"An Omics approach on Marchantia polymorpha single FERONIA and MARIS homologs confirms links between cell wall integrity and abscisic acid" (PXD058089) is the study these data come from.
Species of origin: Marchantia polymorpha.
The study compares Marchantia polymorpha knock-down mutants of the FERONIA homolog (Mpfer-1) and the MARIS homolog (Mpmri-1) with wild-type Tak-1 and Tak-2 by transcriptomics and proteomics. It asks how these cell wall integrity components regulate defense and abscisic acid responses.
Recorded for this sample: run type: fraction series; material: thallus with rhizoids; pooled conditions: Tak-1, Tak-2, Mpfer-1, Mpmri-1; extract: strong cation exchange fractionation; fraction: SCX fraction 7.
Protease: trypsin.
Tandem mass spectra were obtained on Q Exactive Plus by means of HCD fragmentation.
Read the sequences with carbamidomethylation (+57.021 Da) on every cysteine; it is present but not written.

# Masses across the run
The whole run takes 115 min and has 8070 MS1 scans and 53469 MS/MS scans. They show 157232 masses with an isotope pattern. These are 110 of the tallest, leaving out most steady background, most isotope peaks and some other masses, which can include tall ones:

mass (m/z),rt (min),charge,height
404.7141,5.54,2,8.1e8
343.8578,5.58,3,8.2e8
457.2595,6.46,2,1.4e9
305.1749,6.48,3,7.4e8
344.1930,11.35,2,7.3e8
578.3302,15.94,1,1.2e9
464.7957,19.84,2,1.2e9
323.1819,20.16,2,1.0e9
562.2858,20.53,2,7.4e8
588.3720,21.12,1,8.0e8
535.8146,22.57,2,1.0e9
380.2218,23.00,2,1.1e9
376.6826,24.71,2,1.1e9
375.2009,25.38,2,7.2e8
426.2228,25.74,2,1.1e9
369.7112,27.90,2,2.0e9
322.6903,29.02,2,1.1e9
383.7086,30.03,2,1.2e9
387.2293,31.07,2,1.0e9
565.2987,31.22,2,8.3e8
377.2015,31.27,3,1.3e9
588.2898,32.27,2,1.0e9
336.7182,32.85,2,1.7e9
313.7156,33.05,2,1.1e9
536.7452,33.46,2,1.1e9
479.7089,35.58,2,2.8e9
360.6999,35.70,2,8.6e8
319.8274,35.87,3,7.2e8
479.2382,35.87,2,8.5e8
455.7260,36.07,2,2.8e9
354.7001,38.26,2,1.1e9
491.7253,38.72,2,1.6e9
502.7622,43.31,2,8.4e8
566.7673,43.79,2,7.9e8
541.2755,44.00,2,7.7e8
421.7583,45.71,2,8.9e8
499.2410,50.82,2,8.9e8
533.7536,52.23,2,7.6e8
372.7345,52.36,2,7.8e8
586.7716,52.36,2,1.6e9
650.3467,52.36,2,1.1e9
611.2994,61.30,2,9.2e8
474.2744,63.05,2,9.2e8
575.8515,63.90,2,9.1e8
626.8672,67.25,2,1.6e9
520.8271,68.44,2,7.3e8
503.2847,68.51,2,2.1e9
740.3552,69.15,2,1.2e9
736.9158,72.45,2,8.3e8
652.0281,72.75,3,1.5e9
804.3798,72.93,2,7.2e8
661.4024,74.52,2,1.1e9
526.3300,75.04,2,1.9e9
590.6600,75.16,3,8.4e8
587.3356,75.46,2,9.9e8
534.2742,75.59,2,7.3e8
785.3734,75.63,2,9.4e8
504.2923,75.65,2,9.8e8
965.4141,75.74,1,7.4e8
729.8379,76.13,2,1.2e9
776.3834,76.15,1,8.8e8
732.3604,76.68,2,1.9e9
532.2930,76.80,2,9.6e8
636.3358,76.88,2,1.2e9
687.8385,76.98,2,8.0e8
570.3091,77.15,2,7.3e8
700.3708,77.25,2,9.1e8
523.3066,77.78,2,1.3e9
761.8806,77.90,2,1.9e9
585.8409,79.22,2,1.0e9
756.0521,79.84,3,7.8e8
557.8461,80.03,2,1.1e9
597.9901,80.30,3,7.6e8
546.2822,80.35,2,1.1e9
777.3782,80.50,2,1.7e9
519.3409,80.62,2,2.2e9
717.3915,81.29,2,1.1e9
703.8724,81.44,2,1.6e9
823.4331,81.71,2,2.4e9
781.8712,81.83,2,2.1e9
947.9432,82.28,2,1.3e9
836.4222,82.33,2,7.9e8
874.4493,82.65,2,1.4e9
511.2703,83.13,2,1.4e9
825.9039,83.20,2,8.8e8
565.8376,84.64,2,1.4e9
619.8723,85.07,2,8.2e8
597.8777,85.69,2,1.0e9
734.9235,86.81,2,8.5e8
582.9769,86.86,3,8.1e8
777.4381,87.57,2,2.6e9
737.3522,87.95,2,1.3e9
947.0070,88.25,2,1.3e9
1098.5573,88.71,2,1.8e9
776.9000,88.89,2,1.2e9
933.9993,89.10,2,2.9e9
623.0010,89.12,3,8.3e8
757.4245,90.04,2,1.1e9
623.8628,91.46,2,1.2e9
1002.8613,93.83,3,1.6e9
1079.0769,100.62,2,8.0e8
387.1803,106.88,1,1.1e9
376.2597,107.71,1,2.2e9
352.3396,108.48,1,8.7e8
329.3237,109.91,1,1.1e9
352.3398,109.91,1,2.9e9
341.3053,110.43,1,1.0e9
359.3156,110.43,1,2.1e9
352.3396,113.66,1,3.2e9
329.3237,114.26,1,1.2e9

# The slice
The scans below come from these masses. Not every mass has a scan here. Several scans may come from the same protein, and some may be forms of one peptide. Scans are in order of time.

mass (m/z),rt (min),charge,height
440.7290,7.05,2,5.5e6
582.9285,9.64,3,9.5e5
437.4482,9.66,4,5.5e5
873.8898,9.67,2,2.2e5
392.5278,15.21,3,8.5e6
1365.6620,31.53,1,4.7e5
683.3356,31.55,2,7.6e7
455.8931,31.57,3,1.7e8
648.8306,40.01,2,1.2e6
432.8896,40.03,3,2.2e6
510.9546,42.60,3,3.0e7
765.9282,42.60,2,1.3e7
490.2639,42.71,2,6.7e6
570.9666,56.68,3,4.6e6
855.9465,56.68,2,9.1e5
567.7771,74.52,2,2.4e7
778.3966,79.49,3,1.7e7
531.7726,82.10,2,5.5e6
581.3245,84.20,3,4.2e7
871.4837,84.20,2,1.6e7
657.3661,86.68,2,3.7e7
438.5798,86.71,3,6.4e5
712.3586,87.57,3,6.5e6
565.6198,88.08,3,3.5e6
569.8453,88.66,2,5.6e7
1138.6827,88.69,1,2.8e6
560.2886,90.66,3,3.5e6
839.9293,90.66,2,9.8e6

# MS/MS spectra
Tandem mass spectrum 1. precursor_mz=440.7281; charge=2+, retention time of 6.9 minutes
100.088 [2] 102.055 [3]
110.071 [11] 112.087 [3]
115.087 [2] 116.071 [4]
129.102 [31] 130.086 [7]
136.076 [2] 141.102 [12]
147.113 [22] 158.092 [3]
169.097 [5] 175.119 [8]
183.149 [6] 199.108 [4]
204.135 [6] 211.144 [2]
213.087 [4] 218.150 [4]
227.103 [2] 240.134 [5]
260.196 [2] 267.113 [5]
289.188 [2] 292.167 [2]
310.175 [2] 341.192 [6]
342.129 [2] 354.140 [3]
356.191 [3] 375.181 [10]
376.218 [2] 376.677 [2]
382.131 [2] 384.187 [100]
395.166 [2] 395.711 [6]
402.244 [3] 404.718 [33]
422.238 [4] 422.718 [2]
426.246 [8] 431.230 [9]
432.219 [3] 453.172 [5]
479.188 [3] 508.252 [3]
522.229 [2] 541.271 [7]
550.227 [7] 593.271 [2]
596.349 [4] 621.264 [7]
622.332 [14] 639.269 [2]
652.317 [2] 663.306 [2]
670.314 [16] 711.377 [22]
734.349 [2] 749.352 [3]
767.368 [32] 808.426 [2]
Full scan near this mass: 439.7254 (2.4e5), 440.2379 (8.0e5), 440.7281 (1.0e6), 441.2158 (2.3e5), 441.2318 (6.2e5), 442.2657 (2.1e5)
Matches:
- LPEDHAAK	0.99
Protein: t-SNARE coiled-coil homology domain-containing protein (AXG93_4625s1030, A0A176VTC6)
Peak annotations:
- y1, 147.11
- y2, 218.15
- y3, 289.19
- y4, 426.25
- y5, 541.27
- y6, 670.31
- y7, 767.37
- y7++, 384.19
- b2, 211.14
- b6, 663.31
- b7, 734.35
- y1-H2O, 129.10
- y1-NH3, 130.09
- y7-H2O, 749.35
- y7-H2O++, 375.18
- a2, 183.15
- prec-NH3++, 432.22
- PE-CO internal, 199.11
- PE internal, 227.10
- PED internal, 342.13
- DHAA internal, 395.17
- EDHA internal, 453.17
- PEDH internal, 479.19
- PEDHA internal, 550.23
- PEDHAA internal, 621.26
- imm E, 102.06
- imm H, 110.07

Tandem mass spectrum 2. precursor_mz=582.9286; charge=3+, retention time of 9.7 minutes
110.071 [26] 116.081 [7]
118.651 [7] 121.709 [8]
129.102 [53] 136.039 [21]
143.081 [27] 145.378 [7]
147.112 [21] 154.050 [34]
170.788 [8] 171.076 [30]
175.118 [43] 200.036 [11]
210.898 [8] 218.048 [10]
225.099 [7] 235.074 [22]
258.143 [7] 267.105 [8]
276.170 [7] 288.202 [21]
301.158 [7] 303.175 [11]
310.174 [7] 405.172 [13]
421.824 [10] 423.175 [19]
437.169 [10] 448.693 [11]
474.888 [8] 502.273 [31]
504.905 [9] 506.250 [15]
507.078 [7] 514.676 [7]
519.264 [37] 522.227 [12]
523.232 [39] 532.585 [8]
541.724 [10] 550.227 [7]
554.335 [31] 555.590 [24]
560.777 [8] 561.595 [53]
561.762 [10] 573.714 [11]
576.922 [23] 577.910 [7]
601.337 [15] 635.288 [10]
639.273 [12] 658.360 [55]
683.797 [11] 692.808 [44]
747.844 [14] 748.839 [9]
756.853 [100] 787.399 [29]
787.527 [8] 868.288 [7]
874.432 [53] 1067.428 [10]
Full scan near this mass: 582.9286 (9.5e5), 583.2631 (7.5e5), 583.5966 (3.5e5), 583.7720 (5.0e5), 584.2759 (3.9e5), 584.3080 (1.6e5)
Matches:
- SM[Oxidation]KDEEHSEGVAQQR	0.99
Protein: Uncharacterized protein (AXG93_4010s1040, A0A176VI69)
Peak annotations:
- y1, 175.12
- y2, 303.18
- y4, 502.27
- y5, 601.34
- y6, 658.36
- y7, 787.40
- y8, 874.43
- y9++, 506.25
- y11++, 635.29
- y12++, 692.81
- y13++, 756.85
- y13+++, 504.91
- b2, 235.07
- b7++, 437.17
- b10++, 573.71
- y10-H2O++, 561.76
- y12-H2O++, 683.80
- y13-H2O++, 747.84
- b2-CH4SO, 171.08
- prec-CH4SO+++, 561.60
- prec-H2O+++, 576.92
- HS internal, 225.10
- EH internal, 267.11
- imm H, 110.07

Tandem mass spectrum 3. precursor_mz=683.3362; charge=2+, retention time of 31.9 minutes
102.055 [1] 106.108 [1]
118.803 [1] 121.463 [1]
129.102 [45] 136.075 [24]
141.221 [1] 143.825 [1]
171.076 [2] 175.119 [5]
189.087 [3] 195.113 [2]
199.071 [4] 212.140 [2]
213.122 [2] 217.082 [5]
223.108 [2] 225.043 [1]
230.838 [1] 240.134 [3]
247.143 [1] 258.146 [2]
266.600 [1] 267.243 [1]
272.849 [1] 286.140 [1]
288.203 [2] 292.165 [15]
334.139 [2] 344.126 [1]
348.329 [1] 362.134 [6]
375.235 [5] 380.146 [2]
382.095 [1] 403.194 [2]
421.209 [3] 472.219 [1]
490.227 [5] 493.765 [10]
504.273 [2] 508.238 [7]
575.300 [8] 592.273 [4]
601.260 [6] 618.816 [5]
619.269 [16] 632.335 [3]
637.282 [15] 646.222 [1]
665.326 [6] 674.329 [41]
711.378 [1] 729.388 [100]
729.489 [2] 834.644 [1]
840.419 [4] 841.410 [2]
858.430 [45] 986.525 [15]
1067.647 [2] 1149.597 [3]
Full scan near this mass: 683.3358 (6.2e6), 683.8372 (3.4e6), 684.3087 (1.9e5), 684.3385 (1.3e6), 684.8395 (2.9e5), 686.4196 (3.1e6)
Matches:
- ESYKEPQESLR	0.99
Protein: Mg-protoporphyrin IX chelatase (AXG93_698s1030, A0A176VEP4)
Peak annotations:
- y1, 175.12
- y2, 288.20
- y3, 375.24
- y4, 504.27
- y5, 632.34
- y6, 729.39
- y7, 858.43
- y8, 986.53
- y8++, 493.77
- y9, 1149.60
- y9++, 575.30
- y10++, 618.82
- b2, 217.08
- b3, 380.15
- b4, 508.24
- b5, 637.28
- y6-H2O, 711.38
- y7-H2O, 840.42
- y7-NH3, 841.41
- y7-NH3++, 421.21
- b2-H2O, 199.07
- b3-H2O, 362.13
- b4-H2O, 490.23
- b5-H2O, 619.27
- a1, 102.06
- a2, 189.09
- prec-H2O++, 674.33
- KE-H2O internal, 240.13
- KE internal, 258.15
- YK internal, 292.17
- imm Y, 136.08

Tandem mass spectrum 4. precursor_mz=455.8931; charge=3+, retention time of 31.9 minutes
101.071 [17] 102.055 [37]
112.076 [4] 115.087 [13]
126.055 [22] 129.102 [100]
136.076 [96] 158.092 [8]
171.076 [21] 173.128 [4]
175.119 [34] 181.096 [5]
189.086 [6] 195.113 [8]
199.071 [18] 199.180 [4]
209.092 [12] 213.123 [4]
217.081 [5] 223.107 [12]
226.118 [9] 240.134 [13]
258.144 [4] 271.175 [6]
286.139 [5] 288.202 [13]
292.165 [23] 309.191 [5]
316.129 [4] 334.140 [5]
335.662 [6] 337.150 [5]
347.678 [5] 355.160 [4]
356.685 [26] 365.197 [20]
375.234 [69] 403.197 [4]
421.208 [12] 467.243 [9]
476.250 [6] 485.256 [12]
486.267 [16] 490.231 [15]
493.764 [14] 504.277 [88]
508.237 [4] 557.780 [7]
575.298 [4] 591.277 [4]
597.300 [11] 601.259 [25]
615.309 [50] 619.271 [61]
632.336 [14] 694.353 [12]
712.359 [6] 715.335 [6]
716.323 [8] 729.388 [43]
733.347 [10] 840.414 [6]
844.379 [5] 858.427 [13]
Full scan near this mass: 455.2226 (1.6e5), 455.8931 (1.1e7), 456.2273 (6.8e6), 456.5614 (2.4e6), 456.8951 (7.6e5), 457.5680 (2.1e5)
The same neutral mass as scan 3, in a different charge state and at about the same time. Shared peaks include that scan's y2, y3, y4, y5, y6, y7, y8++ and y9++.
Matches:
- ESYKEPQESLR	0.99
Protein: Mg-protoporphyrin IX chelatase (AXG93_698s1030, A0A176VEP4)
Peak annotations:
- y1, 175.12
- y2, 288.20
- y3, 375.23
- y4, 504.28
- y5, 632.34
- y6, 729.39
- y6++, 365.20
- y7, 858.43
- y8++, 493.76
- y9++, 575.30
- b2, 217.08
- b4, 508.24
- y1-NH3, 158.09
- y2-NH3, 271.18
- y4-H2O, 486.27
- y5-NH3, 615.31
- y6-NH3, 712.36
- y6-NH3++, 356.69
- y7-H2O, 840.41
- y7-NH3++, 421.21
- y8-NH3++, 485.26
- b2-H2O, 199.07
- b4-H2O, 490.23
- b5-H2O, 619.27
- b6-H2O, 716.32
- b7-H2O, 844.38
- a1, 102.06
- a2, 189.09
- PQ internal, 226.12
- KE-H2O internal, 240.13
- KE internal, 258.14
- YK internal, 292.17
- EPQ-H2O internal, 337.15
- EPQ internal, 355.16
- imm Q, 101.07
- imm Y, 136.08

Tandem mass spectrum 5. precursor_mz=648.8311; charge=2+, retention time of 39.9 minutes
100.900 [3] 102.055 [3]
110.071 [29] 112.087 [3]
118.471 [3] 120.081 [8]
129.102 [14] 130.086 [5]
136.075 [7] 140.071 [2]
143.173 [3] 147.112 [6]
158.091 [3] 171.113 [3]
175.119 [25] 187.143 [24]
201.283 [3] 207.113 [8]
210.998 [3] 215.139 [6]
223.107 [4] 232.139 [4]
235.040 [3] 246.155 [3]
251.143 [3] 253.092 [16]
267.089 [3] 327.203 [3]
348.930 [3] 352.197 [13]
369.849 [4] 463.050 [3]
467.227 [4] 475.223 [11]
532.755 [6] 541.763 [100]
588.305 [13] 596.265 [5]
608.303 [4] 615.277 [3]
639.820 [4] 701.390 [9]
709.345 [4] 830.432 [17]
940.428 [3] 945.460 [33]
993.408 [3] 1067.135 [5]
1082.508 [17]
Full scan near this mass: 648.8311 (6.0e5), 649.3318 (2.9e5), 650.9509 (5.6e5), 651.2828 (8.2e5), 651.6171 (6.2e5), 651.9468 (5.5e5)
Matches:
- TIHDELIGQDR	0.99
Protein: t-SNARE coiled-coil homology domain-containing protein (AXG93_4625s1030, A0A176VTC6)
Peak annotations:
- y1, 175.12
- y4, 475.22
- y5, 588.31
- y6, 701.39
- y7, 830.43
- y8, 945.46
- y9, 1082.51
- y9++, 541.76
- b2, 215.14
- b3, 352.20
- b4, 467.23
- b5, 596.27
- b6, 709.35
- y1-NH3, 158.09
- y9-H2O++, 532.76
- a2, 187.14
- prec-H2O++, 639.82
- IG internal, 171.11
- HD internal, 253.09
- imm E, 102.06
- imm H, 110.07
- imm R-NH3, 112.09

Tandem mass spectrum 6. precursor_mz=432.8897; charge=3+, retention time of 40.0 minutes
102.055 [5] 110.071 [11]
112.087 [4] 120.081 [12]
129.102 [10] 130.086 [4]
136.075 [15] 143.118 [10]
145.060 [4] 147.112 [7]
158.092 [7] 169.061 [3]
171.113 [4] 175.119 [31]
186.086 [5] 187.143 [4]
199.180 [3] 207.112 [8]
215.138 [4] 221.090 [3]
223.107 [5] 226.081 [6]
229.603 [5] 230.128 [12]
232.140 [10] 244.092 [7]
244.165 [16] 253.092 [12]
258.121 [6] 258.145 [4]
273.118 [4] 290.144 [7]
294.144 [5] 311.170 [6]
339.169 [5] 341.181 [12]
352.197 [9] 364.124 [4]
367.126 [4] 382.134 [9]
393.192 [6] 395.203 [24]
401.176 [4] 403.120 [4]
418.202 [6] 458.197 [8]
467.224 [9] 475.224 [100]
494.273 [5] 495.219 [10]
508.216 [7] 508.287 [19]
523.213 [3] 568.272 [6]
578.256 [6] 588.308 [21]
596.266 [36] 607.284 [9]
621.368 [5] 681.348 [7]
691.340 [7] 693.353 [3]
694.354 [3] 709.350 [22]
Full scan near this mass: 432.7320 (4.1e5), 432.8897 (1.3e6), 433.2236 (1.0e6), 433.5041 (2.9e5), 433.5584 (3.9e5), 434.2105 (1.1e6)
Same neutral mass as scan 5, in a different charge state and at about the same time. Recurring here: scan 5's b2, b3, b4, b5, b6, y1, y4 and y5.
Matches:
- TIHDELIGQDR	0.99
Protein: t-SNARE coiled-coil homology domain-containing protein (AXG93_4625s1030, A0A176VTC6)
Peak annotations:
- y1, 175.12
- y2, 290.14
- y3, 418.20
- y4, 475.22
- y5, 588.31
- b2, 215.14
- b3, 352.20
- b4, 467.22
- b5, 596.27
- b6, 709.35
- y1-NH3, 158.09
- y2-NH3, 273.12
- y3-NH3, 401.18
- y4-NH3, 458.20
- y4-NH3++, 229.60
- b5-H2O, 578.26
- b6-H2O, 691.34
- a2, 187.14
- a5, 568.27
- IG-CO internal, 143.12
- IG internal, 171.11
- GQ internal, 186.09
- QD internal, 244.09
- HD internal, 253.09
- HDE-H2O internal, 364.12
- HDE internal, 382.13
- IHDE internal, 495.22
- imm E, 102.06
- imm H, 110.07
- imm R-NH3, 112.09

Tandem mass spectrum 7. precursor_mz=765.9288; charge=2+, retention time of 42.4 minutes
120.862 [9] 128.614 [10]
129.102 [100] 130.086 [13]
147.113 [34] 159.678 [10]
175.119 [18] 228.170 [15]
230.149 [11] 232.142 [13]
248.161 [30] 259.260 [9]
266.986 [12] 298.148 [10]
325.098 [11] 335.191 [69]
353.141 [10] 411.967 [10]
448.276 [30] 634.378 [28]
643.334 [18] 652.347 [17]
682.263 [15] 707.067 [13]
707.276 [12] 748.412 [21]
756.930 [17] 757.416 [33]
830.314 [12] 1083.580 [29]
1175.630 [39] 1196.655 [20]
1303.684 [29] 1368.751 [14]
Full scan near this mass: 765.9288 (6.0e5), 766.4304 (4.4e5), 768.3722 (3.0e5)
Matches:
- KVQGNQELSVISTK	0.99
Protein: Mg-protoporphyrin IX chelatase (AXG93_698s1030, A0A176VEP4)
Peak annotations:
- y1, 147.11
- y2, 248.16
- y3, 335.19
- y4, 448.28
- y6, 634.38
- y11, 1175.63
- y12, 1303.68
- y12++, 652.35
- b2, 228.17
- b10, 1083.58
- b11, 1196.66
- y1-H2O, 129.10
- y1-NH3, 130.09
- y2-H2O, 230.15
- y12-H2O++, 643.33
- prec-H2O++, 756.93
- prec-NH3++, 757.42

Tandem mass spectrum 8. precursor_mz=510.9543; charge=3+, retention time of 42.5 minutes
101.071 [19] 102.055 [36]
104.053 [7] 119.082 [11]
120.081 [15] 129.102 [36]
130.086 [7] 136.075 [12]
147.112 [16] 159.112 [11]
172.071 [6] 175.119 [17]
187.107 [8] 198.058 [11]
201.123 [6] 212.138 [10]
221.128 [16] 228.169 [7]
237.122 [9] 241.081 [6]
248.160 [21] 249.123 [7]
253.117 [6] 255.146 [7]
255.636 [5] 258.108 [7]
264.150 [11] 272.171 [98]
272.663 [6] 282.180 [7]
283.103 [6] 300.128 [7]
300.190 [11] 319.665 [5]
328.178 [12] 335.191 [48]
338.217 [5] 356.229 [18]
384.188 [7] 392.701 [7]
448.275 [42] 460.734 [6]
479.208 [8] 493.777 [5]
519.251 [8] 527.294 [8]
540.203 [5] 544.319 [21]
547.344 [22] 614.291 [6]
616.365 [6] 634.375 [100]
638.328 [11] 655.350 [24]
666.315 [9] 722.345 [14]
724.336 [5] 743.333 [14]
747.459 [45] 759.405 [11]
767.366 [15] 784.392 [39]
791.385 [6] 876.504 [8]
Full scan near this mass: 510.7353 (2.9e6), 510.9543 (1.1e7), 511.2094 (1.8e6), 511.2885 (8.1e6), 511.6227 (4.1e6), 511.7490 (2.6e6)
Same neutral mass as scan 7, at another charge and at about the same time. Shared peaks include that scan's b2, y1, y2, y3, y4 and y6.
Matches:
- KVQGNQELSVISTK	0.99
Protein: Mg-protoporphyrin IX chelatase (AXG93_698s1030, A0A176VEP4)
Peak annotations:
- y1, 147.11
- y2, 248.16
- y3, 335.19
- y4, 448.28
- y5, 547.34
- y6, 634.38
- y7, 747.46
- y8, 876.50
- b2, 228.17
- b3, 356.23
- b5, 527.29
- b5++, 264.15
- b6, 655.35
- b6++, 328.18
- b7, 784.39
- b7++, 392.70
- y1-H2O, 129.10
- y1-NH3, 130.09
- y6-H2O, 616.37
- y9-H2O++, 493.78
- b3-H2O, 338.22
- b5-H2O++, 255.15
- b5-NH3++, 255.64
- b6-NH3, 638.33
- b6-NH3++, 319.67
- b7-NH3, 767.37
- b7-NH3++, 384.19
- SV-CO internal, 159.11
- GN internal, 172.07
- SV internal, 187.11
- LS internal, 201.12
- QE internal, 258.11
- LSV-H2O internal, 282.18
- QGN internal, 300.13
- LSV internal, 300.19
- imm Q, 101.07
- imm E, 102.06

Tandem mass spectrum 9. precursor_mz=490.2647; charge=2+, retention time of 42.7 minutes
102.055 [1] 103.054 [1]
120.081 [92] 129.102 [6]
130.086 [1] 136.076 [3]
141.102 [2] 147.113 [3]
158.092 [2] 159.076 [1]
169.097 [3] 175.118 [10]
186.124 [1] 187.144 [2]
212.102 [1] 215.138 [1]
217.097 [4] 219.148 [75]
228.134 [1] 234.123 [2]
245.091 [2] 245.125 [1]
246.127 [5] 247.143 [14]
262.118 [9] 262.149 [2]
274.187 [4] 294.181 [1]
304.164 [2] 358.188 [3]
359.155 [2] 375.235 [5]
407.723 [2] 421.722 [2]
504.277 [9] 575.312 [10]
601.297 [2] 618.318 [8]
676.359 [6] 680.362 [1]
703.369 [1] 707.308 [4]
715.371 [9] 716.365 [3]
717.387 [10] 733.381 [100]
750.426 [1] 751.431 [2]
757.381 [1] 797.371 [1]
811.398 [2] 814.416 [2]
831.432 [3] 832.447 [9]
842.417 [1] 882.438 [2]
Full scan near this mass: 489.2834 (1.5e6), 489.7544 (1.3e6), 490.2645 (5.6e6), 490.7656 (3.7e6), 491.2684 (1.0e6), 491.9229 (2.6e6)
Matches:
- FVGTAEISR	0.99
Protein: DM2 domain-containing protein (AXG93_3017s1190, A0A176WGZ0)
Peak annotations:
- y1, 175.12
- y2, 262.15
- y3, 375.24
- y4, 504.28
- y5, 575.31
- y6, 676.36
- y7, 733.38
- y8, 832.45
- b2, 247.14
- b3, 304.16
- y1-NH3, 158.09
- y2-NH3, 245.13
- y7-H2O, 715.37
- y7-H2O++, 358.19
- y8-H2O++, 407.72
- a2, 219.15
- GT internal, 159.08
- GTAE internal, 359.16
- imm E, 102.06
- imm F, 120.08

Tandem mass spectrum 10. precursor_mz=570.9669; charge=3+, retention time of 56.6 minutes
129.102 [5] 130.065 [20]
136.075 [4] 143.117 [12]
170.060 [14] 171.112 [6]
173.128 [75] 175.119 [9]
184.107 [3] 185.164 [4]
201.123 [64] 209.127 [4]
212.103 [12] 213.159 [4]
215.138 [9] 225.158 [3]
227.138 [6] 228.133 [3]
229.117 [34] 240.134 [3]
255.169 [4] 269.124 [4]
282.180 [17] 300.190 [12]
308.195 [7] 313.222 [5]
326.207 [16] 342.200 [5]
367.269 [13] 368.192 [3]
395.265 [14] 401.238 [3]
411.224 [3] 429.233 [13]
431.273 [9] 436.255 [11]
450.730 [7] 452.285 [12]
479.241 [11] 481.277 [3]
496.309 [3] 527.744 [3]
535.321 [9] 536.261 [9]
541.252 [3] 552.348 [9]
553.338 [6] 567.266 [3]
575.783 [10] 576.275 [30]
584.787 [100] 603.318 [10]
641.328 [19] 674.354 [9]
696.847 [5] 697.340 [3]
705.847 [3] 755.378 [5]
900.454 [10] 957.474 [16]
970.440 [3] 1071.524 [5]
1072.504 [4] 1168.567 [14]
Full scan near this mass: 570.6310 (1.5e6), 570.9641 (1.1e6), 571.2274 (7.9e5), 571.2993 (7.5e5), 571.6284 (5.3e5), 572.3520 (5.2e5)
Matches:
- SLVEIPNGPEAGDQKR as its M+1 isotope	0.99
Protein: RING-Gid-type domain-containing protein (AXG93_3256s1850, A0A176VJ10)
Peak annotations:
- y1, 175.12
- y3, 431.27
- y5, 603.32
- y6, 674.35
- y8, 900.45
- y8++, 450.73
- y9, 957.47
- y9++, 479.24
- y10, 1071.52
- y10++, 536.26
- y11, 1168.57
- y11++, 584.79
- y12++, 641.33
- y13++, 705.85
- y14++, 755.38
- b2, 201.12
- b3, 300.19
- b4, 429.23
- y10-NH3++, 527.74
- y11-H2O++, 575.78
- y11-NH3++, 576.28
- y13-H2O++, 696.85
- y13-NH3++, 697.34
- b3-H2O, 282.18
- b4-H2O, 411.22
- a2, 173.13
- a4, 401.24
- PN-CO internal, 184.11
- LV-CO internal, 185.16
- PN internal, 212.10
- LV internal, 213.16
- VE internal, 229.12
- PNG internal, 269.12
- LVE internal, 342.20

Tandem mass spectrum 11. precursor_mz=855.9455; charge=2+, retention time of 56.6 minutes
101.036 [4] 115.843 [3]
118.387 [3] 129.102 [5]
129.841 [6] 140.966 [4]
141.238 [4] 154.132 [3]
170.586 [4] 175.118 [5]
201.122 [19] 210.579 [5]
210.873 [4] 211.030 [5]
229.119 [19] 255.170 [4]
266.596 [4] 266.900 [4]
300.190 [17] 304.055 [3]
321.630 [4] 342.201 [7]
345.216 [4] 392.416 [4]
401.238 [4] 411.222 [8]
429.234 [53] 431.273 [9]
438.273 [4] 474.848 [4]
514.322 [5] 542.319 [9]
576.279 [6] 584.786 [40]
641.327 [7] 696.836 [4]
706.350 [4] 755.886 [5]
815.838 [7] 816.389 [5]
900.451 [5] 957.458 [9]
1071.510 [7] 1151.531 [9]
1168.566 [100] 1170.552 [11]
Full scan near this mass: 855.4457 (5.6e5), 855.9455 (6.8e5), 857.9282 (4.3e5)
Matches:
- SLVEIPNGPEAGDQKR as its M+1 isotope	0.99
Protein: RING-Gid-type domain-containing protein (AXG93_3256s1850, A0A176VJ10)
Peak annotations:
- y1, 175.12
- y3, 431.27
- y8, 900.45
- y9, 957.46
- y10, 1071.51
- y11, 1168.57
- y11++, 584.79
- y12++, 641.33
- b2, 201.12
- b3, 300.19
- b4, 429.23
- b5, 542.32
- y11-NH3, 1151.53
- y11-NH3++, 576.28
- y13-H2O++, 696.84
- b4-H2O, 411.22
- a4, 401.24
- a5, 514.32
- VE internal, 229.12
- LVE internal, 342.20

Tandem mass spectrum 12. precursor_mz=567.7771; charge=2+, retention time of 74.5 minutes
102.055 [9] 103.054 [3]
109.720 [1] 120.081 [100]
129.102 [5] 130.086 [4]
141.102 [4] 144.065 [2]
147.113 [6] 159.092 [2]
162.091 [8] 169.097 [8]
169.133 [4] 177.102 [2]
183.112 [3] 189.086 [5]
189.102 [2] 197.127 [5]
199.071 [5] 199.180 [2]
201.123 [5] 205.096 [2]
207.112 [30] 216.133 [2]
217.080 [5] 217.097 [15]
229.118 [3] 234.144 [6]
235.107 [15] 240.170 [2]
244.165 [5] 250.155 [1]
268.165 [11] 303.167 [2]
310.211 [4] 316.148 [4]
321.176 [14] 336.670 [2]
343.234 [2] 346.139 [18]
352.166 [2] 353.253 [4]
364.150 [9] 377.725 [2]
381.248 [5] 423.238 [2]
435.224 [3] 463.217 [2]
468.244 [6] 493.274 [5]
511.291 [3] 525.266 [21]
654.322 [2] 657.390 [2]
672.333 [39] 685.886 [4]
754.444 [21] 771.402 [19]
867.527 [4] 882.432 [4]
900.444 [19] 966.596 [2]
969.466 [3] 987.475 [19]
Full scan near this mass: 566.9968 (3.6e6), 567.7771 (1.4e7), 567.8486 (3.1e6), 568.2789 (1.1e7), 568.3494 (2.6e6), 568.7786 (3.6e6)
Matches:
- FSEVFGFSSK	0.99
Protein: Mg-protoporphyrin IX chelatase (AXG93_698s1030, A0A176VEP4)
Peak annotations:
- y1, 147.11
- y2, 234.14
- y3, 321.18
- y4, 468.24
- y5, 525.27
- y6, 672.33
- y6++, 336.67
- y7, 771.40
- y8, 900.44
- y9, 987.48
- b2, 235.11
- b3, 364.15
- b4, 463.22
- y1-H2O, 129.10
- y1-NH3, 130.09
- y2-H2O, 216.13
- y3-H2O, 303.17
- y6-H2O, 654.32
- y8-H2O, 882.43
- y9-H2O, 969.47
- b2-H2O, 217.10
- b3-H2O, 346.14
- a2, 207.11
- a4, 435.22
- FG-CO internal, 177.10
- SE-CO internal, 189.09
- SE-H2O internal, 199.07
- EV-CO internal, 201.12
- FG internal, 205.10
- SE internal, 217.08
- EV internal, 229.12
- SEV internal, 316.15
- FGF internal, 352.17
- imm E, 102.06
- imm F, 120.08
Another precursor seems to contribute: APVLPGIGSVPK (2+, m/z 567.85): b2 169.10, y2 244.17, b3 268.17, y3 343.23, b4 381.25, y7 657.39, y8 754.44, y9 867.53, y10 966.60

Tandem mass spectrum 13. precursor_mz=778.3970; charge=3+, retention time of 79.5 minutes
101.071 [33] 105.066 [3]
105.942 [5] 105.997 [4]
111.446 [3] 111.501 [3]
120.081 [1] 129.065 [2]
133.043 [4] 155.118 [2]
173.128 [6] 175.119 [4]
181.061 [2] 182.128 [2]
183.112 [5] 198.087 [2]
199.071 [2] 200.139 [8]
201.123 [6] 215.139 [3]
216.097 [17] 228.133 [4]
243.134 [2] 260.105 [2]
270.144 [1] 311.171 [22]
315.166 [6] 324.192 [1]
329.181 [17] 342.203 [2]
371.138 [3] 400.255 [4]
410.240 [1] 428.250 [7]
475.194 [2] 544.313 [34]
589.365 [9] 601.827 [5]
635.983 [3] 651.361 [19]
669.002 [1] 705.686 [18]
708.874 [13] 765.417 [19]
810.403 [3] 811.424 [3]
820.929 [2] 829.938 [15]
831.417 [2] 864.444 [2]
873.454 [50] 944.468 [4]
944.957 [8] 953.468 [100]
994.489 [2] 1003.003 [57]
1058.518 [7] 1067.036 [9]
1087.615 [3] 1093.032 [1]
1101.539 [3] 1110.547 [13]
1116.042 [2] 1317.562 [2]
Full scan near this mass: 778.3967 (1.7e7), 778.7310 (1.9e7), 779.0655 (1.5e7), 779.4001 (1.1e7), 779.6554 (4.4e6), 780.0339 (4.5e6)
Matches:
- ISQVCSELDVDGLRGDIVTTR	0.99
Protein: Mg-protoporphyrin IX chelatase (AXG93_698s1030, A0A176VEP4)
Peak annotations:
- y1, 175.12
- y5, 589.37
- y10, 1087.62
- y10++, 544.31
- y11++, 601.83
- y12++, 651.36
- y13++, 708.87
- y14++, 765.42
- y15++, 829.94
- y16++, 873.45
- y17++, 953.47
- y18++, 1003.00
- y18+++, 669.00
- y19++, 1067.04
- y20++, 1110.55
- b2, 201.12
- b3, 329.18
- b4, 428.25
- y15-H2O++, 820.93
- y16-H2O++, 864.44
- y17-H2O++, 944.47
- y17-NH3++, 944.96
- y18-NH3++, 994.49
- y19-NH3++, 1058.52
- y20-H2O++, 1101.54
- b2-H2O, 183.11
- b3-H2O, 311.17
- b4-H2O, 410.24
- a2, 173.13
- a4, 400.26
- SQ-H2O internal, 198.09
- QV-CO internal, 200.14
- EL-CO internal, 215.14
- SQ internal, 216.10
- QV internal, 228.13
- EL internal, 243.13
- VC internal, 260.11
- SQV internal, 315.17
- SQVC internal, 475.19
- imm Q, 101.07
- imm C(cam), 133.04

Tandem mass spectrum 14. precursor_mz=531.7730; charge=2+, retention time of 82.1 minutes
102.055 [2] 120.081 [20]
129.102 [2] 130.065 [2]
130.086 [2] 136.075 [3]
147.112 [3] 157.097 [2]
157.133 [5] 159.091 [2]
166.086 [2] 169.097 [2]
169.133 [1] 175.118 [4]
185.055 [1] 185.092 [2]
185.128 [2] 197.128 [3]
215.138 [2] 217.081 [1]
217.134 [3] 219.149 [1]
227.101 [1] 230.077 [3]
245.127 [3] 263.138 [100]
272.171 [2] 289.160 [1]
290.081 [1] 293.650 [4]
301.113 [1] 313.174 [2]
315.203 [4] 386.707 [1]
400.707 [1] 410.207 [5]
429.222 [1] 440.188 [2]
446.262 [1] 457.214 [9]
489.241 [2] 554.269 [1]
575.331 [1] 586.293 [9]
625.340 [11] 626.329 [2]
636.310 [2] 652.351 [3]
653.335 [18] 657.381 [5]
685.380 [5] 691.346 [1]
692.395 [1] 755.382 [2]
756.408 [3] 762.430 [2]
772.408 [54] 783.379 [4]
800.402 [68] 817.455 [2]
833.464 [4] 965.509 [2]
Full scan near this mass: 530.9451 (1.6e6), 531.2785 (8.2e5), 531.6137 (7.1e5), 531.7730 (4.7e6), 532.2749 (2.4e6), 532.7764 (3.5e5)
Matches:
- DNARPVFPF	0.99
Protein: Mg-protoporphyrin IX chelatase (AXG93_698s1030, A0A176VEP4)
Peak annotations:
- y1, 166.09
- y2, 263.14
- y3, 410.21
- y6, 762.43
- y7, 833.46
- b2, 230.08
- b3, 301.11
- b4, 457.21
- b5, 554.27
- b6, 653.34
- b7, 800.40
- b7++, 400.71
- y2-H2O, 245.13
- b4-NH3, 440.19
- b6-NH3, 636.31
- b7-NH3, 783.38
- a4, 429.22
- a6, 625.34
- a7, 772.41
- PV-CO internal, 169.13
- PV internal, 197.13
- imm F, 120.08

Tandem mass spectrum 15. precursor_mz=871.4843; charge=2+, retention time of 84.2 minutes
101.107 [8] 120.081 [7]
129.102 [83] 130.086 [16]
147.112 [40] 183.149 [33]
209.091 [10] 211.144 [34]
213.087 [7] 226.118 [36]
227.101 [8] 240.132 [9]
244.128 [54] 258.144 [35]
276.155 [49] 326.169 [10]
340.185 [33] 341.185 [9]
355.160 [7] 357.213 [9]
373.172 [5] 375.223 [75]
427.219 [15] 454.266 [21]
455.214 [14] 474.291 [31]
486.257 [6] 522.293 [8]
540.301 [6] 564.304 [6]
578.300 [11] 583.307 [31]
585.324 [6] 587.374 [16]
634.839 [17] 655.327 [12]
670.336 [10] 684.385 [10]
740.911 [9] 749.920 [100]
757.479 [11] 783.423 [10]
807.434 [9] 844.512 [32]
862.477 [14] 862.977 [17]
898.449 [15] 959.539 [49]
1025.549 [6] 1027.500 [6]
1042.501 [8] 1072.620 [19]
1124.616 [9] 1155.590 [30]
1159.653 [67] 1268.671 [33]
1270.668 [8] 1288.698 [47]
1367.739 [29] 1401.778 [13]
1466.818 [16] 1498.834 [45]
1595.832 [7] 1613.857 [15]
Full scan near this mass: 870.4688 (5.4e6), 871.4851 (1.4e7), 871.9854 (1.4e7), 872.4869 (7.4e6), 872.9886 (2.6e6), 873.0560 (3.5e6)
Matches:
- KDPLESIDSGLLVVEK	0.99
Protein: Mg-protoporphyrin IX chelatase (AXG93_698s1030, A0A176VEP4)
Peak annotations:
- y1, 147.11
- y2, 276.16
- y3, 375.22
- y4, 474.29
- y5, 587.37
- y7, 757.48
- y8, 844.51
- y9, 959.54
- y10, 1072.62
- y11, 1159.65
- y12, 1288.70
- y13, 1401.78
- y14, 1498.83
- y14++, 749.92
- y15, 1613.86
- y15++, 807.43
- b2, 244.13
- b3, 341.19
- b4, 454.27
- b5, 583.31
- b6, 670.34
- b7, 783.42
- b8, 898.45
- b10, 1042.50
- b11, 1155.59
- b11++, 578.30
- b12, 1268.67
- b12++, 634.84
- b13, 1367.74
- b14, 1466.82
- y1-H2O, 129.10
- y1-NH3, 130.09
- y2-H2O, 258.14
- y3-H2O, 357.21
- y14-H2O++, 740.91
- b2-H2O, 226.12
- b2-NH3, 227.10
- a1, 101.11
- prec-H2O++, 862.48
- PL-CO internal, 183.15
- PL internal, 211.14
- DP internal, 213.09
- DPL internal, 326.17
- PLE internal, 340.19
- IDSG internal, 373.17
- PLES internal, 427.22
- DPLE internal, 455.21
- PLESI internal, 540.30
- PLESID internal, 655.33
- prec-H2O++ M+1, 862.98

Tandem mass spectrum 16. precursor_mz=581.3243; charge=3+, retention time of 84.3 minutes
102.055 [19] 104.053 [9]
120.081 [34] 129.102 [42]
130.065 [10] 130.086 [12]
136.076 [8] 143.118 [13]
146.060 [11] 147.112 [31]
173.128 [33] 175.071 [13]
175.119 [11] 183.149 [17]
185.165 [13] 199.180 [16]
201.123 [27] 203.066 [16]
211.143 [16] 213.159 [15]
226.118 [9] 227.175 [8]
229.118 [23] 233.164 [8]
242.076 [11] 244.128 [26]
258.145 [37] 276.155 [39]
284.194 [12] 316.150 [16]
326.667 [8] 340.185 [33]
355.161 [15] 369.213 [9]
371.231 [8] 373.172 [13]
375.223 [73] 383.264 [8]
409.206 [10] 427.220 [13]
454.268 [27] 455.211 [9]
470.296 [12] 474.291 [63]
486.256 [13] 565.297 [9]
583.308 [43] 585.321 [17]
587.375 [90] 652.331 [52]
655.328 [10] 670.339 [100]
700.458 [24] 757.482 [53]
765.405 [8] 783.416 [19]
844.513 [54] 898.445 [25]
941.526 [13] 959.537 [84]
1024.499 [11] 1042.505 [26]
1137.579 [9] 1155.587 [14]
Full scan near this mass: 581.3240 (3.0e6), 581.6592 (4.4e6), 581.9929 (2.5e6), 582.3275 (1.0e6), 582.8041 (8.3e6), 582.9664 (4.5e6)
Same neutral mass as scan 15, at another charge and at about the same time. The peaks in common include scan 15's y1, y2, y3, y4, y5, y7, y8 and y9.
Matches:
- KDPLESIDSGLLVVEK	0.99
Protein: Mg-protoporphyrin IX chelatase (AXG93_698s1030, A0A176VEP4)
Peak annotations:
- y1, 147.11
- y2, 276.16
- y3, 375.22
- y4, 474.29
- y5, 587.38
- y6, 700.46
- y7, 757.48
- y8, 844.51
- y9, 959.54
- b2, 244.13
- b4, 454.27
- b5, 583.31
- b6, 670.34
- b7, 783.42
- b8, 898.45
- b10, 1042.51
- b11, 1155.59
- y1-H2O, 129.10
- y1-NH3, 130.09
- y2-H2O, 258.15
- y9-H2O, 941.53
- b2-H2O, 226.12
- b5-H2O, 565.30
- b6-H2O, 652.33
- b6-H2O++, 326.67
- b7-H2O, 765.41
- b10-H2O, 1024.50
- b11-H2O, 1137.58
- SI-CO internal, 173.13
- DS-CO internal, 175.07
- PL-CO internal, 183.15
- LV-CO internal, 185.17
- LL-CO internal, 199.18
- SI internal, 201.12
- DS internal, 203.07
- PL internal, 211.14
- LV internal, 213.16
- LL internal, 227.18
- ID internal, 229.12
- GLL internal, 284.19
- SID internal, 316.15
- PLE internal, 340.19
- SGLL internal, 371.23
- IDSG internal, 373.17
- GLLV internal, 383.26
- PLES internal, 427.22
- DPLE internal, 455.21
- PLESID internal, 655.33
- imm E, 102.06

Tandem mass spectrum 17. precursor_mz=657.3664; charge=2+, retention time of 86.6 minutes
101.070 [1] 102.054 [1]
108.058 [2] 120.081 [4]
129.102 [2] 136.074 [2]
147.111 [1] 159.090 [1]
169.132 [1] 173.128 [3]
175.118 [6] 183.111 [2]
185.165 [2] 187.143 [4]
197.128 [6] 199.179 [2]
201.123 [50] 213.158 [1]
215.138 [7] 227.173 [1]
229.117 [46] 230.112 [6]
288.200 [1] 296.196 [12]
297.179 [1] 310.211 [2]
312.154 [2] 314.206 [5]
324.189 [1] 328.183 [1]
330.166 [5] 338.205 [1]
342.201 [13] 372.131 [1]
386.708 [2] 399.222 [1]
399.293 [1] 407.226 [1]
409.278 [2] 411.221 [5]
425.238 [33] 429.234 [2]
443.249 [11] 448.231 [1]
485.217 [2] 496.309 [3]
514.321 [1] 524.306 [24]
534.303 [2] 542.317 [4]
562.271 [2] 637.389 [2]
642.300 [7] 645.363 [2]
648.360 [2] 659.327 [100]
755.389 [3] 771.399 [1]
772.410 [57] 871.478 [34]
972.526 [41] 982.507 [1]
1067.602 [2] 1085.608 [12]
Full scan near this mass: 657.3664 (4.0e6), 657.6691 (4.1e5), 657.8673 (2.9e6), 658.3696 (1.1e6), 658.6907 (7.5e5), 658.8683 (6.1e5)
Matches:
- DILTVIPNCLR	0.99
Protein: Mg-protoporphyrin IX chelatase (AXG93_698s1030, A0A176VEP4)
Peak annotations:
- y1, 175.12
- y2, 288.20
- y3, 448.23
- y4, 562.27
- y5, 659.33
- y5++, 330.17
- y6, 772.41
- y6++, 386.71
- y7, 871.48
- y8, 972.53
- y9, 1085.61
- b2, 229.12
- b3, 342.20
- b4, 443.25
- b5, 542.32
- y5-NH3, 642.30
- y6-NH3, 755.39
- y9-H2O, 1067.60
- y9-H2O++, 534.30
- b3-H2O, 324.19
- b4-H2O, 425.24
- b5-H2O, 524.31
- b6-H2O, 637.39
- a2, 201.12
- a3, 314.21
- a5, 514.32
- prec-H2O++, 648.36
- VI-CO internal, 185.17
- LT-CO internal, 187.14
- LT-H2O internal, 197.13
- IL-CO internal, 199.18
- VI internal, 213.16
- LT internal, 215.14
- IL internal, 227.17
- VIP internal, 310.21
- PNC internal, 372.13
- IPNC internal, 485.22

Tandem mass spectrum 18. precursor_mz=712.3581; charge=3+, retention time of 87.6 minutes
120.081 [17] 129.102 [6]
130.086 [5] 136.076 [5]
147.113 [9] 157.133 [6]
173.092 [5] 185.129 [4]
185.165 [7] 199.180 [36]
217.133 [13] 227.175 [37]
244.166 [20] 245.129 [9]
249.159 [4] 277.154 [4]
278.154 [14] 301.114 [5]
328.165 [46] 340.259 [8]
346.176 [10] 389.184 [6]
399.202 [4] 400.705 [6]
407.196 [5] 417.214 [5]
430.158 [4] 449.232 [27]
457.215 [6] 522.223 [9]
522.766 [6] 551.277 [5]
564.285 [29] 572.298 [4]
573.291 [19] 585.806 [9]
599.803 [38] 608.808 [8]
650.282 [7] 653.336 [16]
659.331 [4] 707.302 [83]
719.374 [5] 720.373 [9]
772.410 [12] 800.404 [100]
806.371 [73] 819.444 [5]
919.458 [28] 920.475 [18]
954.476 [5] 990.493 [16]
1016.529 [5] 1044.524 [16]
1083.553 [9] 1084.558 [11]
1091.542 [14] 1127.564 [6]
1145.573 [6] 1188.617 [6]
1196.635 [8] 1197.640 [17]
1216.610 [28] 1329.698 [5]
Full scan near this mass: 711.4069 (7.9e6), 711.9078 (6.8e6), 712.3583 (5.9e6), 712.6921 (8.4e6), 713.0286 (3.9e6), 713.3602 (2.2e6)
Relative to scan 14, the neutral mass is about 1072.52 Da heavier. Shared peaks include that scan's b3, b4, b6, b7 and b7++.
Matches:
- DNARPVFPFTAIVGQDEMK	0.99
Protein: Mg-protoporphyrin IX chelatase (AXG93_698s1030, A0A176VEP4)
Peak annotations:
- y1, 147.11
- y2, 278.15
- y3, 407.20
- y4, 522.22
- y5, 650.28
- y6, 707.30
- y7, 806.37
- y8, 919.46
- y9, 990.49
- y10, 1091.54
- b3, 301.11
- b4, 457.22
- b6, 653.34
- b7, 800.40
- b7++, 400.71
- b8++, 449.23
- b9, 1044.52
- b9++, 522.77
- b10, 1145.57
- b10++, 573.29
- b11, 1216.61
- b11++, 608.81
- b12, 1329.70
- y1-H2O, 129.10
- y1-NH3, 130.09
- y3-H2O, 389.18
- y12-H2O++, 659.33
- b10-H2O, 1127.56
- b10-H2O++, 564.29
- b11-H2O++, 599.80
- a7, 772.41
- a9, 1016.53
- a11, 1188.62
- AI-CO internal, 157.13
- TA internal, 173.09
- AI internal, 185.13
- FP-CO internal, 217.13
- FP internal, 245.13
- PFT-H2O internal, 328.17
- PFT internal, 346.18
- PFTA internal, 417.21
- GQDE internal, 430.16
- imm F, 120.08

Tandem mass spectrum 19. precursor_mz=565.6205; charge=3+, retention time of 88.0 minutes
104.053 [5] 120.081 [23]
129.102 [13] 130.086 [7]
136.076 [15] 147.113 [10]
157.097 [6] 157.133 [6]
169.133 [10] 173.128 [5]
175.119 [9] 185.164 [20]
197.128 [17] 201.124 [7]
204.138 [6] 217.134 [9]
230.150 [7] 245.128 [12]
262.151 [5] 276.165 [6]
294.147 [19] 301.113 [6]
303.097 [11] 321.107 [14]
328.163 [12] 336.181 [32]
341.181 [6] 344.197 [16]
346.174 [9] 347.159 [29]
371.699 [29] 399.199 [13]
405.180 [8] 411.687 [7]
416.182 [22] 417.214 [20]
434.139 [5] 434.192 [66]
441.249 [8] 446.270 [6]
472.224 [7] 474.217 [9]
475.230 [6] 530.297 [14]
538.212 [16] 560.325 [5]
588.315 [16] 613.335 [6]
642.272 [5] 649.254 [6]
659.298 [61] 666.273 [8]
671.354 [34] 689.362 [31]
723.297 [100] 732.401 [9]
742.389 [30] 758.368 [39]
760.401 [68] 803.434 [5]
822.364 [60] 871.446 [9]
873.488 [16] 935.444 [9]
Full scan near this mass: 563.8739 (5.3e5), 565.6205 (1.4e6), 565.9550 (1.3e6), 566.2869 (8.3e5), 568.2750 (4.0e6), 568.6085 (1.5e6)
Matches:
- PVFPFTAIVGQDEM[Oxidation]K	0.99
Protein: Mg-protoporphyrin IX chelatase (AXG93_698s1030, A0A176VEP4)
Peak annotations:
- y1, 147.11
- y2, 294.15
- y4, 538.21
- y5, 666.27
- y6, 723.30
- y7, 822.36
- y7++, 411.69
- y8, 935.44
- b2, 197.13
- b3, 344.20
- b4, 441.25
- b5, 588.32
- b6, 689.36
- b7, 760.40
- b8, 873.49
- y1-H2O, 129.10
- y1-NH3, 130.09
- y2-CH4SO, 230.15
- y3-H2O, 405.18
- y4-CH4SO, 474.22
- y5-NH3, 649.25
- y6-CH4SO, 659.30
- y7-CH4SO, 758.37
- y8-CH4SO, 871.45
- b6-H2O, 671.35
- b7-H2O, 742.39
- a2, 169.13
- a5, 560.33
- VG internal, 157.10
- FP-CO internal, 217.13
- FP internal, 245.13
- GQD internal, 301.11
- PFT-H2O internal, 328.16
- PFT internal, 346.17
- PFTA internal, 417.21
- PFTAI internal, 530.30
- imm M, 104.05
- imm F, 120.08

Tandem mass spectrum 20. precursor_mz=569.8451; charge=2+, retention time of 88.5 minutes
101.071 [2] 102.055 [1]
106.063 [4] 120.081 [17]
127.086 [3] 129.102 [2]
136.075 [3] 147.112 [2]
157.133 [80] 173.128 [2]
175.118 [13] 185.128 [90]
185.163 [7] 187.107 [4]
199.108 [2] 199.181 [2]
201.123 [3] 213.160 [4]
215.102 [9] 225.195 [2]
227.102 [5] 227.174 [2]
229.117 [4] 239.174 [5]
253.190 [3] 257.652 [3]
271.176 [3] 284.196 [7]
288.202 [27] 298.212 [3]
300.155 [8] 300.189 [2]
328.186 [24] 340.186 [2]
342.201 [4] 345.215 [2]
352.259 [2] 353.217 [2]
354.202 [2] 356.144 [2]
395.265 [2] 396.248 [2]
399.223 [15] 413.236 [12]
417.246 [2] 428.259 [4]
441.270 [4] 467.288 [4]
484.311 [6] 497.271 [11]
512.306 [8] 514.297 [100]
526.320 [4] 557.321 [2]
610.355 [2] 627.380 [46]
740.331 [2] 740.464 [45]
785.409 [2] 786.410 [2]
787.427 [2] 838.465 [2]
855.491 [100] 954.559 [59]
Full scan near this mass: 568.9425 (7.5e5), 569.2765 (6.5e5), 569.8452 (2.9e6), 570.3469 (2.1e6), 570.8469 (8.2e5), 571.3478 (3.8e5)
Matches:
- ALVDLLPEIR	0.99
Protein: Mg-protoporphyrin IX chelatase (AXG93_698s1030, A0A176VEP4)
Peak annotations:
- y1, 175.12
- y2, 288.20
- y3, 417.25
- y4, 514.30
- y5, 627.38
- y6, 740.46
- y7, 855.49
- y8, 954.56
- b2, 185.13
- b3, 284.20
- b4, 399.22
- b5, 512.31
- y2-NH3, 271.18
- y4-NH3, 497.27
- y5-NH3, 610.36
- y7-NH3, 838.47
- a2, 157.13
- a5, 484.31
- LV-CO internal, 185.16
- VD-CO internal, 187.11
- PE-CO internal, 199.11
- LL-CO internal, 199.18
- DL-CO internal, 201.12
- LV internal, 213.16
- VD internal, 215.10
- PE internal, 227.10
- LL internal, 227.17
- DL internal, 229.12
- LVD internal, 328.19
- LPE internal, 340.19
- DLL internal, 342.20
- LVDL internal, 441.27
- imm E, 102.06

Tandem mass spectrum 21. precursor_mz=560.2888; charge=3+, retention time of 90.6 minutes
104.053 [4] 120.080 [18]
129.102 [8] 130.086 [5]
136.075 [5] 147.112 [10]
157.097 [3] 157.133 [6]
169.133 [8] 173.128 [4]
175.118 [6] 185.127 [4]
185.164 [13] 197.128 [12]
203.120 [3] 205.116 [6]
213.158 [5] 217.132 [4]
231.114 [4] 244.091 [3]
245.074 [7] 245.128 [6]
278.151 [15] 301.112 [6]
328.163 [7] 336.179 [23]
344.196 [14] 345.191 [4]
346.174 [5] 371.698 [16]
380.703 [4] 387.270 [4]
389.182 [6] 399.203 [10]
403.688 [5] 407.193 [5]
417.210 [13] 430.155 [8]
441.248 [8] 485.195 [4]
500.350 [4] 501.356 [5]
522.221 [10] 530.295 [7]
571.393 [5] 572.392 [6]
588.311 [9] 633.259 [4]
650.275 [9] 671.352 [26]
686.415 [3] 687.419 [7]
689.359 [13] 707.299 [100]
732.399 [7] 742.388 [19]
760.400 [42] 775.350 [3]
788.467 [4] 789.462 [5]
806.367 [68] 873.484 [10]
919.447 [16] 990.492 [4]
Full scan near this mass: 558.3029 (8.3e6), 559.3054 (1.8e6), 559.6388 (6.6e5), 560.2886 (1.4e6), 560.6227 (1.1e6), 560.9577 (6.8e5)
Relative to scan 19, the neutral mass is about 16.00 Da lighter. The peaks in common include that scan's b2, b3, b4, b5, b6, b7, b8 and y1. Moved by the same mass: scan 19's y2 to 278.15, y4 to 522.22, y5 to 650.28, y6 to 707.30, y7 to 806.37.
Matches:
- PVFPFTAIVGQDEMK	0.99
Protein: Mg-protoporphyrin IX chelatase (AXG93_698s1030, A0A176VEP4)
Peak annotations:
- y1, 147.11
- y2, 278.15
- y3, 407.19
- y4, 522.22
- y5, 650.28
- y6, 707.30
- y7, 806.37
- y7++, 403.69
- y8, 919.45
- y9, 990.49
- b2, 197.13
- b3, 344.20
- b4, 441.25
- b5, 588.31
- b6, 689.36
- b7, 760.40
- b8, 873.48
- y1-H2O, 129.10
- y1-NH3, 130.09
- y3-H2O, 389.18
- y5-NH3, 633.26
- b6-H2O, 671.35
- b7-H2O, 742.39
- a2, 169.13
- VG internal, 157.10
- AI-CO internal, 157.13
- AI internal, 185.13
- IV-CO internal, 185.16
- IV internal, 213.16
- FP-CO internal, 217.13
- QD internal, 244.09
- DE internal, 245.07
- FP internal, 245.13
- GQD internal, 301.11
- PFT-H2O internal, 328.16
- PFT internal, 346.17
- PFTA internal, 417.21
- GQDE internal, 430.16
- PFTAI internal, 530.30
- imm M, 104.05
- imm F, 120.08

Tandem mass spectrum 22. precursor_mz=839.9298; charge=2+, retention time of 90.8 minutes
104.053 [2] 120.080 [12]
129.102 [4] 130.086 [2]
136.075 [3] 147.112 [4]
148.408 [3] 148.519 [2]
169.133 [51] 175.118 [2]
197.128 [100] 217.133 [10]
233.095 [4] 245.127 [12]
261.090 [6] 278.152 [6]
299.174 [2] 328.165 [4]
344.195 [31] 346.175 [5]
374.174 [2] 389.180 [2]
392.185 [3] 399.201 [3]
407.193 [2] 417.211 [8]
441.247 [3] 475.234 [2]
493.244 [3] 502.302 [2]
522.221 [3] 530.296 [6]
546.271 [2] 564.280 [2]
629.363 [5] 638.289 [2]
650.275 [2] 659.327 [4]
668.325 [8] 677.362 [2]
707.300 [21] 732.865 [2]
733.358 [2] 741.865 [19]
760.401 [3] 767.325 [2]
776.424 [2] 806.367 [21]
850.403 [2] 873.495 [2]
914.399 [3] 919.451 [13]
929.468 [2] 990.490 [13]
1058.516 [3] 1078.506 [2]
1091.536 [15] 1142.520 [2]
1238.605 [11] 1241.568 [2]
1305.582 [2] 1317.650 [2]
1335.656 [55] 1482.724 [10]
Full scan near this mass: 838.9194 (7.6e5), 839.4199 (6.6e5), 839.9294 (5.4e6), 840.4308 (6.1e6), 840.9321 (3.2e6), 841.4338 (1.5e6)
Same neutral mass as scan 21, at another charge and at about the same time. Recurring here: scan 21's y2, y3, y4, y5, y6, y7, y8 and y9.
Matches:
- PVFPFTAIVGQDEMK	0.99
Protein: Mg-protoporphyrin IX chelatase (AXG93_698s1030, A0A176VEP4)
Peak annotations:
- y1, 147.11
- y2, 278.15
- y3, 407.19
- y4, 522.22
- y5, 650.28
- y6, 707.30
- y7, 806.37
- y8, 919.45
- y9, 990.49
- y10, 1091.54
- y10++, 546.27
- y11, 1238.61
- y12, 1335.66
- y12++, 668.33
- y13, 1482.72
- y13++, 741.87
- b2, 197.13
- b3, 344.20
- b4, 441.25
- b7, 760.40
- y1-H2O, 129.10
- y1-NH3, 130.09
- y3-H2O, 389.18
- y12-H2O, 1317.65
- y12-H2O++, 659.33
- y13-H2O++, 732.87
- y13-NH3++, 733.36
- a2, 169.13
- FP-CO internal, 217.13
- EM-CO internal, 233.10
- FP internal, 245.13
- EM internal, 261.09
- PFT-H2O internal, 328.17
- PFT internal, 346.18
- PFTA internal, 417.21
- FPFT internal, 493.24
- PFTAI internal, 530.30
- PFTAIV internal, 629.36
- imm M, 104.05
- imm F, 120.08

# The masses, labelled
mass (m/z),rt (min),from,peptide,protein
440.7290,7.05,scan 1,LPEDHAAK,t-SNARE coiled-coil homology domain-containing protein (A0A176VTC6)
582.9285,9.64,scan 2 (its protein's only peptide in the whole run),SM[Oxidation]KDEEHSEGVAQQR,Uncharacterized protein (A0A176VI69) (rests on one peptide)
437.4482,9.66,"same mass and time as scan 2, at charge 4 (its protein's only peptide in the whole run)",SM[Oxidation]KDEEHSEGVAQQR,Uncharacterized protein (A0A176VI69) (rests on one peptide)
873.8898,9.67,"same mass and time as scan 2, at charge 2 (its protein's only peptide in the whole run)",SM[Oxidation]KDEEHSEGVAQQR,Uncharacterized protein (A0A176VI69) (rests on one peptide)
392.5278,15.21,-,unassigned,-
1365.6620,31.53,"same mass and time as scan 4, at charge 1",ESYKEPQESLR,Mg-protoporphyrin IX chelatase (A0A176VEP4)
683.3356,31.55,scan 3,ESYKEPQESLR,Mg-protoporphyrin IX chelatase (A0A176VEP4)
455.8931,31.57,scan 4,ESYKEPQESLR,Mg-protoporphyrin IX chelatase (A0A176VEP4)
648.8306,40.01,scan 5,TIHDELIGQDR,t-SNARE coiled-coil homology domain-containing protein (A0A176VTC6)
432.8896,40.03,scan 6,TIHDELIGQDR,t-SNARE coiled-coil homology domain-containing protein (A0A176VTC6)
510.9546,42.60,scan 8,KVQGNQELSVISTK,Mg-protoporphyrin IX chelatase (A0A176VEP4)
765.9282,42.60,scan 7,KVQGNQELSVISTK,Mg-protoporphyrin IX chelatase (A0A176VEP4)
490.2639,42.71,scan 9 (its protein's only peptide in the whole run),FVGTAEISR,DM2 domain-containing protein (A0A176WGZ0) (rests on one peptide)
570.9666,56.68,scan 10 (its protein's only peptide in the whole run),SLVEIPNGPEAGDQKR as its M+1 isotope,RING-Gid-type domain-containing protein (A0A176VJ10) (rests on one peptide)
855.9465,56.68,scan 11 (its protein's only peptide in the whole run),SLVEIPNGPEAGDQKR as its M+1 isotope,RING-Gid-type domain-containing protein (A0A176VJ10) (rests on one peptide)
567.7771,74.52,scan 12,FSEVFGFSSK,Mg-protoporphyrin IX chelatase (A0A176VEP4)
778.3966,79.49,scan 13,ISQVCSELDVDGLRGDIVTTR,Mg-protoporphyrin IX chelatase (A0A176VEP4)
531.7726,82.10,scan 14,DNARPVFPF,Mg-protoporphyrin IX chelatase (A0A176VEP4)
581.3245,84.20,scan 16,KDPLESIDSGLLVVEK,Mg-protoporphyrin IX chelatase (A0A176VEP4)
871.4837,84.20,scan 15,KDPLESIDSGLLVVEK,Mg-protoporphyrin IX chelatase (A0A176VEP4)
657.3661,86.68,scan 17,DILTVIPNCLR,Mg-protoporphyrin IX chelatase (A0A176VEP4)
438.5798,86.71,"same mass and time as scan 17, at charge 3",DILTVIPNCLR,Mg-protoporphyrin IX chelatase (A0A176VEP4)
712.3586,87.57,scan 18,DNARPVFPFTAIVGQDEMK,Mg-protoporphyrin IX chelatase (A0A176VEP4)
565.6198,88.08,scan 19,PVFPFTAIVGQDEM[Oxidation]K,Mg-protoporphyrin IX chelatase (A0A176VEP4)
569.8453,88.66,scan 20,ALVDLLPEIR,Mg-protoporphyrin IX chelatase (A0A176VEP4)
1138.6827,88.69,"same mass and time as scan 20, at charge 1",ALVDLLPEIR,Mg-protoporphyrin IX chelatase (A0A176VEP4)
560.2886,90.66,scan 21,PVFPFTAIVGQDEMK,Mg-protoporphyrin IX chelatase (A0A176VEP4)
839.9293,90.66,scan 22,PVFPFTAIVGQDEMK,Mg-protoporphyrin IX chelatase (A0A176VEP4)

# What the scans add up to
- Scans 1, 5 and 6: 2 peptides of t-SNARE coiled-coil homology domain-containing protein (AXG93_4625s1030, A0A176VTC6). These scans cover residues 127-134 and 180-190 of its 254 residues.
- Scans 3, 4, 7, 8, 12, 13, 14, 15, 16, 17, 18, 19, 20, 21 and 22: 10 peptides of Mg-protoporphyrin IX chelatase (AXG93_698s1030, A0A176VEP4). These scans cover residues 89-107, 138-147, 171-184, 324-334, 357-377, 395-405 and 410-435 of its 438 residues.